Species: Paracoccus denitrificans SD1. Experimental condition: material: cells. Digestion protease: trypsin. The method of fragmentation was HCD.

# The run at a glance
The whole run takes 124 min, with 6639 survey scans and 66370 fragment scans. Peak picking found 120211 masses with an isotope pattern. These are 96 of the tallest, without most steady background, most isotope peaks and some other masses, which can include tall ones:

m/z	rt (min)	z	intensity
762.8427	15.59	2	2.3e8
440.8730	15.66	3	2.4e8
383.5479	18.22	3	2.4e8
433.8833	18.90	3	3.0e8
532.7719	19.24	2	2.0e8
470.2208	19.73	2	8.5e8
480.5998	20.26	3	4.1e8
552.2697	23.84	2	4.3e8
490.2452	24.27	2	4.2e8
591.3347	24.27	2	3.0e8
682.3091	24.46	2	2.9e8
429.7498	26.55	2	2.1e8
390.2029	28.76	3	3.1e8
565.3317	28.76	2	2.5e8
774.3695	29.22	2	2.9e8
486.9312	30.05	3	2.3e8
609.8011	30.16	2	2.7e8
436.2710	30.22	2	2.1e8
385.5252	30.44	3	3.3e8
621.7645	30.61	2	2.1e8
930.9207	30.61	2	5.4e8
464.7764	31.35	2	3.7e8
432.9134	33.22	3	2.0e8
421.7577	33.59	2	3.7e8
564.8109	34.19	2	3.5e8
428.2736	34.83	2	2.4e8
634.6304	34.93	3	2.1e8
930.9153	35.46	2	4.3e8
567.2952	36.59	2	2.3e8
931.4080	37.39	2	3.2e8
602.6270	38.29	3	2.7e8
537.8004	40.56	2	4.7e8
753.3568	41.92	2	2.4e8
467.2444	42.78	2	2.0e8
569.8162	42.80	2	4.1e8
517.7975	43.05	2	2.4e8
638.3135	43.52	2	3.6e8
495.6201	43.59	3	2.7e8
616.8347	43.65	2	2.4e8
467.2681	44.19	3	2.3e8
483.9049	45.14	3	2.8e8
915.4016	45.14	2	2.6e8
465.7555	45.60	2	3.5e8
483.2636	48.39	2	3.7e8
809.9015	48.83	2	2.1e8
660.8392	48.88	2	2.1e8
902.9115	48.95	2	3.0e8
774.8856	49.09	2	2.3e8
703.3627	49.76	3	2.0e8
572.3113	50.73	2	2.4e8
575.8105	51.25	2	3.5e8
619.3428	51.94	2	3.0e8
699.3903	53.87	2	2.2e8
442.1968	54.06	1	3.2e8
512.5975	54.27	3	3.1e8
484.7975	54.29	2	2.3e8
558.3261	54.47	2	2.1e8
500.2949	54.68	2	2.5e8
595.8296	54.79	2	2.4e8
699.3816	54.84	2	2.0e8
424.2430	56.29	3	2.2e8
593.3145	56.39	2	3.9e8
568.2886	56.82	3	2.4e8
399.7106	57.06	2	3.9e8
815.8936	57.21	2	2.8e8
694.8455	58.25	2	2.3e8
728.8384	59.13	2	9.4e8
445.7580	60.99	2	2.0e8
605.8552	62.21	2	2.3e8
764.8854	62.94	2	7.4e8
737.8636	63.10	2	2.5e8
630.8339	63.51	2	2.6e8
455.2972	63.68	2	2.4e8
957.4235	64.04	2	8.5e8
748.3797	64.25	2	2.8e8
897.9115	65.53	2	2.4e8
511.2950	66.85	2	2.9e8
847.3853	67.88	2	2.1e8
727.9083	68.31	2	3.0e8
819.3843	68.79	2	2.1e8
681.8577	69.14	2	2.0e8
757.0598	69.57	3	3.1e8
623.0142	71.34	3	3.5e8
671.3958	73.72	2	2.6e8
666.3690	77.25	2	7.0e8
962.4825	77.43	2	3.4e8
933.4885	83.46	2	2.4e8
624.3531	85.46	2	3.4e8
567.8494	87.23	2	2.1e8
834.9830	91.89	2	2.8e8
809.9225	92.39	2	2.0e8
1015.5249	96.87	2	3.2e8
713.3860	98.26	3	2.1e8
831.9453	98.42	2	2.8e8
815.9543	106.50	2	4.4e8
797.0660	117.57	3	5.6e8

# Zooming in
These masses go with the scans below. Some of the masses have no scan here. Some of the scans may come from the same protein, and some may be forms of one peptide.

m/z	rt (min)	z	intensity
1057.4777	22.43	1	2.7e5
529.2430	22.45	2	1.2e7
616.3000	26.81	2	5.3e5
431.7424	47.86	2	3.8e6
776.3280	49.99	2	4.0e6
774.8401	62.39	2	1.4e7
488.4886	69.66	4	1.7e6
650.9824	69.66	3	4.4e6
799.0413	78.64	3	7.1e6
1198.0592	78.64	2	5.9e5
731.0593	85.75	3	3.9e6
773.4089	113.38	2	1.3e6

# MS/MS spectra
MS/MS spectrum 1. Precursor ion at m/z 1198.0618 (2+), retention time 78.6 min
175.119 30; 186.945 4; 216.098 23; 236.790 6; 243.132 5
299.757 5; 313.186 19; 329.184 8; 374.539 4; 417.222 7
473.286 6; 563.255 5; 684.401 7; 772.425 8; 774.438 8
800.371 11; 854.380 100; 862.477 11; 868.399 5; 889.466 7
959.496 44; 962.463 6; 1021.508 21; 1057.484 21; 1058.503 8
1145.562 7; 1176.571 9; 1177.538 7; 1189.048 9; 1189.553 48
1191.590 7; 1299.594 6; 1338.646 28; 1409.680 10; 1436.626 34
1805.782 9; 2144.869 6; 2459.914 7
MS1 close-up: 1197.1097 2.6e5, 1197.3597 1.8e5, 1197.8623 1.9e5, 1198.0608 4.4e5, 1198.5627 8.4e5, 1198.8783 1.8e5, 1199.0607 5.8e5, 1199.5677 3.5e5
Best match: VVNLFDRDYSEAWGYYGQGR, 90%
From: TonB-dependent receptor (Pden_4382, A1BAA2)
Fragment assignments:
175.119,y1
417.222,y4
800.371,y7
1057.484,y9
1436.626,y12
854.380,y14 2+
313.186,b3
959.496,b8
1338.646,b11
1409.680,b12
563.255,y5-NH3
1191.590,b10-H2O
1189.048,precursor-H2O 2+
1189.553,precursor-NH3 2+

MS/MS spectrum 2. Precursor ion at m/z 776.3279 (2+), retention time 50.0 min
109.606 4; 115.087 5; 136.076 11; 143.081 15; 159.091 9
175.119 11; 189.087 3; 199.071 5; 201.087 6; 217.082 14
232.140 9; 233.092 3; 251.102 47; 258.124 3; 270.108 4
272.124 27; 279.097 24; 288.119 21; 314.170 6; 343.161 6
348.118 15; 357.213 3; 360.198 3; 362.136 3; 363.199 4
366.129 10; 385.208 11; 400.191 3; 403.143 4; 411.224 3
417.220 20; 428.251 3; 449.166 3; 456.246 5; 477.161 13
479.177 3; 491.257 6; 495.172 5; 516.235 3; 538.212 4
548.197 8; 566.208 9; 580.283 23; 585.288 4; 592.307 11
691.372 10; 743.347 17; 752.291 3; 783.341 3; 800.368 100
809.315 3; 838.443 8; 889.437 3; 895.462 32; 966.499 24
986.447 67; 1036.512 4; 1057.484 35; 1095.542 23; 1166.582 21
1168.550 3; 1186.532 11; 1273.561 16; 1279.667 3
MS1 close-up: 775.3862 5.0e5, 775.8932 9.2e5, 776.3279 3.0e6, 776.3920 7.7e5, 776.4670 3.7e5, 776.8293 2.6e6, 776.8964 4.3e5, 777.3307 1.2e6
Against scan 1, this peptide measures about 843.47 Da lighter. Recurring here: that scan's y1, y4, y7 and y9. Moved by the same mass: that scan's b11 to 495.172 (b4 here), b12 to 566.208 (b5 here).
Best match: DYSEAWGYYGQGR, 99%
From: TonB-dependent receptor (Pden_4382, A1BAA2)
Fragment assignments:
175.119,y1
232.140,y2
360.198,y3
417.220,y4
580.283,y5
743.347,y6
800.368,y7
986.447,y8
1057.484,y9
1186.532,y10
1273.561,y11
279.097,b2
366.129,b3
495.172,b4
566.208,b5
752.291,b6
809.315,b7
400.191,y4-NH3
783.341,y7-NH3
348.118,b3-H2O
477.161,b4-H2O
548.197,b5-H2O
251.102,a2
538.212,a5
189.087,int(SE-CO)
199.071,int(SE-H2O)
201.087,int(EA)
217.082,int(SE)
258.124,int(AW)
270.108,int(SEA-H2O)
288.119,int(SEA)
136.076,immonium Y
159.091,immonium W
Probably co-isolated: AAELAEAGFVTGASTR (2+, m/z 775.89): b2 143.081, b3 272.124, y3 363.199, b4 385.208, b5 456.246, y5 491.257, b6 585.288, y6 592.307, y7 691.372, y8 838.443, y9 895.462, y10 966.499, y11 1095.542, y12 1166.582, y13 1279.667

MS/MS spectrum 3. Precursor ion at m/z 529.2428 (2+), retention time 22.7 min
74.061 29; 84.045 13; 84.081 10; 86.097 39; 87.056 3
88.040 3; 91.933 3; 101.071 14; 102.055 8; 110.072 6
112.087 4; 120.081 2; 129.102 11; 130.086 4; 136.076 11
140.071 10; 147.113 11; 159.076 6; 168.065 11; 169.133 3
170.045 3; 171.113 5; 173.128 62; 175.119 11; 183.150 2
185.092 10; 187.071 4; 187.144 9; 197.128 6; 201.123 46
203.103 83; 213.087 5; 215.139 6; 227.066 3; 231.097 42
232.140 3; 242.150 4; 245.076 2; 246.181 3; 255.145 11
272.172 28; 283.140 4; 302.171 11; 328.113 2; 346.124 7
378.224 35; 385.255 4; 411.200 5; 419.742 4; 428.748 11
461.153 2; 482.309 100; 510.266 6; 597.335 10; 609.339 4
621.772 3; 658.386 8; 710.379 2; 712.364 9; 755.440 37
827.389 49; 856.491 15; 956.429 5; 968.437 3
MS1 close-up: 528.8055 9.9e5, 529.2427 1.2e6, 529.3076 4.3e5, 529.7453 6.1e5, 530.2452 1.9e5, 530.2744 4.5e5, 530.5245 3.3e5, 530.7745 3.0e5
Best match: TEDDDPIPR, 99%
From: TonB-dependent receptor (Pden_4382, A1BAA2)
Fragment assignments:
175.119,y1
272.172,y2
385.255,y3
482.309,y4
597.335,y5
712.364,y6
827.389,y7
956.429,y8
231.097,b2
346.124,b3
461.153,b4
255.145,y2-NH3
213.087,b2-H2O
328.113,b3-H2O
74.061,a1
203.103,a2
227.066,int(ED-H2O)
245.076,int(ED)
84.045,immonium E-H2O
86.097,immonium L/I
88.040,immonium D
102.055,immonium E
112.087,immonium R-NH3
Probably co-isolated: SITPGQQVVK (2+, m/z 528.81): y1 147.113, b2 201.123, y2 246.181, b3 302.171, y6 658.386, y7 755.440, y8 856.491

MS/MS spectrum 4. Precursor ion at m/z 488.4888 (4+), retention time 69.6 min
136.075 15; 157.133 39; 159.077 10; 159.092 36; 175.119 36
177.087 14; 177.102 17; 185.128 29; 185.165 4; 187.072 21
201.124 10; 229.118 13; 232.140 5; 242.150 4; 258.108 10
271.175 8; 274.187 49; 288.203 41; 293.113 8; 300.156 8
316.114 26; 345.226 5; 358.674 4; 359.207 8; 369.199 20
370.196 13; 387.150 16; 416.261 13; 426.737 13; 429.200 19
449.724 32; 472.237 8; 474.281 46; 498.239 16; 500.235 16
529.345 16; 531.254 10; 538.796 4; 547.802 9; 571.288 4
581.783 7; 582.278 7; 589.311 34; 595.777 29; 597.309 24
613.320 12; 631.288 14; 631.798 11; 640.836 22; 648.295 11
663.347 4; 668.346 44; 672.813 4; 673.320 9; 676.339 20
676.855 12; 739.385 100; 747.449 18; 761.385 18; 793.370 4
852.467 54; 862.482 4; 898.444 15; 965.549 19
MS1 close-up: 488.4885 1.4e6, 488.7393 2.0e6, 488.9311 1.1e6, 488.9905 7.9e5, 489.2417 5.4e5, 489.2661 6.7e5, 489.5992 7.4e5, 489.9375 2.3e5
Best match: KGFEADLHYEATDWLR, 99%
From: TonB-dependent receptor (Pden_4382, A1BAA2)
Fragment assignments:
175.119,y1
288.203,y2
474.281,y3
589.311,y4
648.295,b6
761.385,b7
898.444,b8
449.724,b8 2+
300.156,b8 3+
531.254,b9 2+
595.777,b10 2+
631.288,b11 2+
271.175,y2-NH3
571.288,y4-H2O
673.320,y5-NH3
672.813,b12-H2O 2+
316.114,int(EAD)
429.200,int(EADL)
136.075,immonium Y
159.092,immonium W

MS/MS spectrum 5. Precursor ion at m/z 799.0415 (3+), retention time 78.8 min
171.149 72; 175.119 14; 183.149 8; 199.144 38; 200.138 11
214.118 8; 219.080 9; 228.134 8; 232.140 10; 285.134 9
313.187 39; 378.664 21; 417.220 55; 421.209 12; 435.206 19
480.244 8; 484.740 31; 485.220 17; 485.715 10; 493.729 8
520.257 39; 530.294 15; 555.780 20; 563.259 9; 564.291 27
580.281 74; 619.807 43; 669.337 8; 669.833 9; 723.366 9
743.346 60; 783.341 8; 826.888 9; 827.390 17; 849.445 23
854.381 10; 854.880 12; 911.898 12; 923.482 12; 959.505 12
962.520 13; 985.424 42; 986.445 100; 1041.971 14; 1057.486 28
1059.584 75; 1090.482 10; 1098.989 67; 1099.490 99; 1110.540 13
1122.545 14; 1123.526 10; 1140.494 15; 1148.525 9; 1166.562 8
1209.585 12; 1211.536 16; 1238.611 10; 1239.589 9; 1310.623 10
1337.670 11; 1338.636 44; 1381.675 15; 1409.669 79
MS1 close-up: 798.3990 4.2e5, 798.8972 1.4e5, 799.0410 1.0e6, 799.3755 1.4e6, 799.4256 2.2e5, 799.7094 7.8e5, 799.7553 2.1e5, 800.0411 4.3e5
The same neutral mass as scan 1, at another charge and at about the same time. Shared peaks include scan 1's b3, b8, b11, b12, y1, y4, y9 and y14 2+.
Best match: VVNLFDRDYSEAWGYYGQGR, 99%
From: TonB-dependent receptor (Pden_4382, A1BAA2)
Fragment assignments:
175.119,y1
232.140,y2
417.220,y4
580.281,y5
743.346,y6
986.445,y8
493.729,y8 2+
1057.486,y9
854.381,y14 2+
911.898,y15 2+
985.424,y16 2+
1041.971,y17 2+
1098.989,y18 2+
1148.525,y19 2+
199.144,b2
313.187,b3
959.505,b8
480.244,b8 2+
1122.545,b9
1209.585,b10
1338.636,b11
1409.669,b12
826.888,b14 2+
563.259,y5-NH3
783.341,y7-NH3
485.220,y8-NH3 2+
1090.482,y18-NH3 2+
171.149,a2
1381.675,a12
200.138,int(NL-CO)
214.118,int(VN)
228.134,int(NL)
827.390,b14 2+ 13C
854.880,y14 2+ 13C
1099.490,y18 2+ 13C
Probably co-isolated: HFYGGHGIVAAQVPLGAGLAFADK (3+, m/z 799.42): b2 285.134, y9 849.445, y11 1059.584, b11 1110.540, b12 1238.611, b13 1337.670

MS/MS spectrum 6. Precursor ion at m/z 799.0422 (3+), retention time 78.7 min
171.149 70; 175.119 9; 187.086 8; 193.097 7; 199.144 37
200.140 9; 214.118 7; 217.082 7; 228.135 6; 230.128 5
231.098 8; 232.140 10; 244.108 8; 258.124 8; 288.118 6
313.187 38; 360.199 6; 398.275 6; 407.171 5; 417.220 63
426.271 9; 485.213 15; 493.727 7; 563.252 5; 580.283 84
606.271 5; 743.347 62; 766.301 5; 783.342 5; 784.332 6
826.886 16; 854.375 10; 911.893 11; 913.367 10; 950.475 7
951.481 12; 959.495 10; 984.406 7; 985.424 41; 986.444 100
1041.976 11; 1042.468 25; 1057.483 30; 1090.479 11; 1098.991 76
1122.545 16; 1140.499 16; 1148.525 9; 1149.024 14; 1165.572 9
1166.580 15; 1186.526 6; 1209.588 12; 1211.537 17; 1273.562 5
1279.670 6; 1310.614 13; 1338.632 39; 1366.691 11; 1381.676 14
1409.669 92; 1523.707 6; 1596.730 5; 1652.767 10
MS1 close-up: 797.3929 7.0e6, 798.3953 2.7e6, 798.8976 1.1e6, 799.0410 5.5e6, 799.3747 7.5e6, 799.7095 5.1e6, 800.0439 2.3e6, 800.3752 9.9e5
Same precursor as scan 5 and at about the same time. Recurring here: scan 5's y8 2+, y9, y14 2+, y15 2+, y16 2+, y17 2+, y18 2+ and y19 2+.
Best match: VVNLFDRDYSEAWGYYGQGR, 99%
From: TonB-dependent receptor (Pden_4382, A1BAA2)
Fragment assignments:
175.119,y1
232.140,y2
360.199,y3
417.220,y4
580.283,y5
743.347,y6
986.444,y8
493.727,y8 2+
1057.483,y9
1186.526,y10
1273.562,y11
854.375,y14 2+
911.893,y15 2+
985.424,y16 2+
1041.976,y17 2+
1098.991,y18 2+
1148.525,y19 2+
199.144,b2
313.187,b3
426.271,b4
959.495,b8
1209.588,b10
1338.632,b11
1409.669,b12
1652.767,b14
826.886,b14 2+
563.252,y5-NH3
783.342,y7-NH3
485.213,y8-NH3 2+
1090.479,y18-NH3 2+
171.149,a2
398.275,a4
1381.676,a12
200.140,int(NL-CO)
214.118,int(VN)
217.082,int(SE)
228.135,int(NL)
230.128,int(AW-CO)
244.108,int(WG)
258.124,int(AW)
288.118,int(SEA)
407.171,int(WGY)
1149.024,y19 2+ 13C

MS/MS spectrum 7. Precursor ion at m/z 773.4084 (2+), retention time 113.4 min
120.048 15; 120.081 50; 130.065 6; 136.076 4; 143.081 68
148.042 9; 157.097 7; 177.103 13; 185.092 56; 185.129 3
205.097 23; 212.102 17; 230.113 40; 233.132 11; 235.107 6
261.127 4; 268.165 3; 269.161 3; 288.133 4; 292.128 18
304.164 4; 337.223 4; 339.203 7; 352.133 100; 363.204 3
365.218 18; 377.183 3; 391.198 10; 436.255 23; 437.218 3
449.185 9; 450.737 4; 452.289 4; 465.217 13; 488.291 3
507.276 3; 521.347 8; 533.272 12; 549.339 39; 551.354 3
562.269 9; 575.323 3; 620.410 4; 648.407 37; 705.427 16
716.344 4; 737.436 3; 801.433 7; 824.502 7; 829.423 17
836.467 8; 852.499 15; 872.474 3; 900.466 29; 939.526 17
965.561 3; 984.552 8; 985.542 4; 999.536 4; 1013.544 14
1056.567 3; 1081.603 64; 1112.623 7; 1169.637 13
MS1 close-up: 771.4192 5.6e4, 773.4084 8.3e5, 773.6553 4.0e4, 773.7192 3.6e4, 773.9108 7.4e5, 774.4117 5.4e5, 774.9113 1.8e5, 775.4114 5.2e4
Best match: unassigned

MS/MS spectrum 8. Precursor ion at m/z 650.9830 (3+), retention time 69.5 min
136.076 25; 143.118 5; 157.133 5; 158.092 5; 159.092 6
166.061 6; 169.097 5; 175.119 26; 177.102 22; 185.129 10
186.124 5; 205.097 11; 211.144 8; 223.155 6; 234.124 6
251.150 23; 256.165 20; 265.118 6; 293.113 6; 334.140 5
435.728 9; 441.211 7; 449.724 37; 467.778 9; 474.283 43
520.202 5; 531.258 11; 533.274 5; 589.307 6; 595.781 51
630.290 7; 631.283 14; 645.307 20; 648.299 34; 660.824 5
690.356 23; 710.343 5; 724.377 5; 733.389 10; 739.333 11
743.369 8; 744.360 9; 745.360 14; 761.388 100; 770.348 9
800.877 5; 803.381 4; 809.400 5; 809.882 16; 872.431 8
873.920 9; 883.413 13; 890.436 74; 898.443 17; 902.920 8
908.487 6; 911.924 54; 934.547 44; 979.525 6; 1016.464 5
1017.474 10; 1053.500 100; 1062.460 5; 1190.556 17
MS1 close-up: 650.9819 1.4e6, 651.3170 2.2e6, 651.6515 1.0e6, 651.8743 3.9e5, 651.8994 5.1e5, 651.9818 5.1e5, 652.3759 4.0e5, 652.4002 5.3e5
Same neutral mass as scan 4, in a different charge state and at about the same time. Recurring here: that scan's b7, b8, b8 2+, b9 2+, b10 2+, y1, y3 and y4.
Best match: KGFEADLHYEATDWLR, 99%
From: TonB-dependent receptor (Pden_4382, A1BAA2)
Fragment assignments:
175.119,y1
474.283,y3
589.307,y4
690.356,y5
890.436,y7
1053.500,y8
745.360,y12 2+
809.882,y13 2+
883.413,y14 2+
911.924,y15 2+
186.124,b2
533.274,b5
648.299,b6
761.388,b7
898.443,b8
449.724,b8 2+
531.258,b9 2+
1190.556,b10
595.781,b10 2+
739.333,b13 2+
158.092,y1-NH3
872.431,y7-H2O
800.877,y13-H2O 2+
902.920,y15-H2O 2+
169.097,b2-NH3
630.290,b6-H2O
743.369,b7-H2O
744.360,b7-NH3
441.211,b8-NH3 2+
733.389,a7
645.307,precursor-NH3 3+
177.102,int(GF-CO)
205.097,int(GF)
223.155,int(LH-CO)
251.150,int(LH)
265.118,int(YE-CO)
293.113,int(YE)
334.140,int(GFE)
136.076,immonium Y
159.092,immonium W

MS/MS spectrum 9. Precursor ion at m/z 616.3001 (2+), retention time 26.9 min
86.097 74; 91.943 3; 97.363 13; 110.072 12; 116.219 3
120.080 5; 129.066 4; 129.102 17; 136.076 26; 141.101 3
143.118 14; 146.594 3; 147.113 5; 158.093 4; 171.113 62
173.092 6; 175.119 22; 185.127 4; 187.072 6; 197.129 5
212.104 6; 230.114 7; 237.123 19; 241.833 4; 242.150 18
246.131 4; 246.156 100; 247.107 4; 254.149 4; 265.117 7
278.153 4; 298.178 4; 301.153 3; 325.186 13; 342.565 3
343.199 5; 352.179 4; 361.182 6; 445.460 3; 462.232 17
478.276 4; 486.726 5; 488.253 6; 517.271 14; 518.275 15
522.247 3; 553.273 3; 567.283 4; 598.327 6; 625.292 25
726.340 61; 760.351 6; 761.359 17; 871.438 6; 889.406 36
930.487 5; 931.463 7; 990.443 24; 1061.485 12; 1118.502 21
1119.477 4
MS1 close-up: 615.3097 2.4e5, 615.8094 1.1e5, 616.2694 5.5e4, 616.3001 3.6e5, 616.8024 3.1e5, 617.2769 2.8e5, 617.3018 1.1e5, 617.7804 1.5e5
Best match: LGATYTYTDAR, 99%
From: TonB-dependent receptor (Pden_4382, A1BAA2)
Fragment assignments:
175.119,y1
246.156,y2
361.182,y3
462.232,y4
625.292,y5
726.340,y6
889.406,y7
990.443,y8
1061.485,y9
1118.502,y10
171.113,b2
242.150,b3
343.199,b4
158.093,y1-NH3
486.726,y8-H2O 2+
522.247,y9-H2O 2+
325.186,b4-H2O
488.253,b5-H2O
143.118,a2
129.066,int(GA)
173.092,int(AT)
187.072,int(DA)
212.104,int(GAT-H2O)
230.114,int(GAT)
237.123,int(TY-CO)
247.107,int(TY-H2O)
265.117,int(TY)
86.097,immonium L/I
136.076,immonium Y

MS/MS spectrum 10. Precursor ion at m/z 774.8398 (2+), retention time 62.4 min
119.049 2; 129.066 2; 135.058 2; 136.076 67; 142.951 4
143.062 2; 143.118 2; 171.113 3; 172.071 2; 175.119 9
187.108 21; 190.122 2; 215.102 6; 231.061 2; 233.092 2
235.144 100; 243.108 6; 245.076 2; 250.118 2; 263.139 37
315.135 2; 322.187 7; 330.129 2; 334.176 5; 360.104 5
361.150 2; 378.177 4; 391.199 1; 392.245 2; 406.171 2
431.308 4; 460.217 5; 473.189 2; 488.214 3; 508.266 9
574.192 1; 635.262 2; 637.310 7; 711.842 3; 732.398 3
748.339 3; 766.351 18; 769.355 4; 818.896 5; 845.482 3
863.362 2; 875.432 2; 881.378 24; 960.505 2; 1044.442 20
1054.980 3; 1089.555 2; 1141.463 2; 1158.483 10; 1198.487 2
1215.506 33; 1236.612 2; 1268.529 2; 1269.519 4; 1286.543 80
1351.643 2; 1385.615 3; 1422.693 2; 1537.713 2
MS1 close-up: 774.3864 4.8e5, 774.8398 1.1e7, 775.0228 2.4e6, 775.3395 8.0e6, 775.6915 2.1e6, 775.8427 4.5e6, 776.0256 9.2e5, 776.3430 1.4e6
Best match: YVAGNYDEEWFR, 99%
From: TonB-dependent receptor (Pden_4382, A1BAA2)
Fragment assignments:
175.119,y1
322.187,y2
508.266,y3
637.310,y4
766.351,y5
881.378,y6
1044.442,y7
1158.483,y8
1215.506,y9
1286.543,y10
1385.615,y11
263.139,b2
334.176,b3
391.199,b4
748.339,y5-H2O
863.362,y6-H2O
1141.463,y8-NH3
1198.487,y9-NH3
1268.529,y10-H2O
1269.519,y10-NH3
635.262,y10-NH3 2+
488.214,b5-NH3
235.144,a2
129.066,int(AG)
143.118,int(VA-CO)
171.113,int(VA)
172.071,int(GN)
243.108,int(AGN)
245.076,int(DE)
406.171,int(AGNY)
136.076,immonium Y
Probably co-isolated: DVDDEIVDADFEDLGEDKRK (3+, m/z 775.02): b2 215.102, b3 330.129, y3 431.308, y6 732.398, y7 845.482, y8 960.505, y9 1089.555, y11 1351.643, y12 1422.693, y13 1537.713

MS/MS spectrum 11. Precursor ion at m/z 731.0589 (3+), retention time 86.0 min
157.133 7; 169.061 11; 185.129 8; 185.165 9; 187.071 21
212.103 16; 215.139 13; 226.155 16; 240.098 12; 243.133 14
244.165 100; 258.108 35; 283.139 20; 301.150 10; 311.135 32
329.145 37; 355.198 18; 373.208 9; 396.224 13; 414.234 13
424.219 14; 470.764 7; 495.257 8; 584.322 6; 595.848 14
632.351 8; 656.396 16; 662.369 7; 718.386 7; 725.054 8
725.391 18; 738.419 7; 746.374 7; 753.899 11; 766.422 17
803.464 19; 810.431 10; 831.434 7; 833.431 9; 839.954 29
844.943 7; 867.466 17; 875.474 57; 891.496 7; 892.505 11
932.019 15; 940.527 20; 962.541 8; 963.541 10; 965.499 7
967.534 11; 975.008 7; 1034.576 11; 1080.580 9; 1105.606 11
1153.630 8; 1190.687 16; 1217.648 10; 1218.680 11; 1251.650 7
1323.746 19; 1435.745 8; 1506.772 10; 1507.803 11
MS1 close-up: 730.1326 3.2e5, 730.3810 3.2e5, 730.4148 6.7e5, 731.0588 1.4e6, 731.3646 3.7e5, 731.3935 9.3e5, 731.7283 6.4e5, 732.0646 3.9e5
Best match: no confident match

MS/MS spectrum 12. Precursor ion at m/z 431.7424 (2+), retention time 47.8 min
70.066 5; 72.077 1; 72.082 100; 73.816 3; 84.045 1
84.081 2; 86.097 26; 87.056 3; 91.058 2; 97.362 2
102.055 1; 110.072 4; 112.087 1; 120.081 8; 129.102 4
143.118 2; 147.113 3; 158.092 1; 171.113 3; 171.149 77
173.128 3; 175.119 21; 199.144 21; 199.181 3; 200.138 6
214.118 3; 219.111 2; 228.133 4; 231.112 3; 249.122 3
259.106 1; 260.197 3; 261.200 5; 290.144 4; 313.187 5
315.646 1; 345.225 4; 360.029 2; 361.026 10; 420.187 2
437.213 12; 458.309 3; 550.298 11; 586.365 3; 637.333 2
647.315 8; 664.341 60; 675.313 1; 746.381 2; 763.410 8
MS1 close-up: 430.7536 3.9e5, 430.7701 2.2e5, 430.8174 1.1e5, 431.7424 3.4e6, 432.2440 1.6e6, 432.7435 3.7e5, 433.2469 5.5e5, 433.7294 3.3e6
Compared with scan 5, this peptide measures about 1532.63 Da lighter. Shared peaks include scan 5's b2, b3 and y1.
Best match: VVNLFDR, 99%
From: TonB-dependent receptor (Pden_4382, A1BAA2)
Fragment assignments:
175.119,y1
290.144,y2
437.213,y3
550.298,y4
664.341,y5
763.410,y6
199.144,b2
313.187,b3
158.092,y1-NH3
420.187,y3-NH3
647.315,y5-NH3
746.381,y6-NH3
171.149,a2
200.138,int(NL-CO)
214.118,int(VN)
228.133,int(NL)
72.082,immonium V
86.097,immonium L/I
87.056,immonium N
112.087,immonium R-NH3
120.081,immonium F

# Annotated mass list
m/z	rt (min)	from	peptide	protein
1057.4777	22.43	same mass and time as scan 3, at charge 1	TEDDDPIPR	TonB-dependent receptor (A1BAA2)
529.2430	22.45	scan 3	TEDDDPIPR	TonB-dependent receptor (A1BAA2)
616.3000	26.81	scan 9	LGATYTYTDAR	TonB-dependent receptor (A1BAA2)
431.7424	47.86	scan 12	VVNLFDR	TonB-dependent receptor (A1BAA2)
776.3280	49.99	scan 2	DYSEAWGYYGQGR	TonB-dependent receptor (A1BAA2)
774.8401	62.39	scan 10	YVAGNYDEEWFR	TonB-dependent receptor (A1BAA2)
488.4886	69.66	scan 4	KGFEADLHYEATDWLR	TonB-dependent receptor (A1BAA2)
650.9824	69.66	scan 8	KGFEADLHYEATDWLR	TonB-dependent receptor (A1BAA2)
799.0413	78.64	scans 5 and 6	VVNLFDRDYSEAWGYYGQGR	TonB-dependent receptor (A1BAA2)
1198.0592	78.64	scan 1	VVNLFDRDYSEAWGYYGQGR	TonB-dependent receptor (A1BAA2)
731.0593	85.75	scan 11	unlabelled	-
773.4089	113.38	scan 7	unlabelled	-

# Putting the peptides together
- Scans 1, 2, 3, 4, 5, 6, 8, 9, 10 and 12: 7 peptides of TonB-dependent receptor (Pden_4382, A1BAA2). These scans cover residues 500-535, 562-573 and 606-625 of its 635 residues.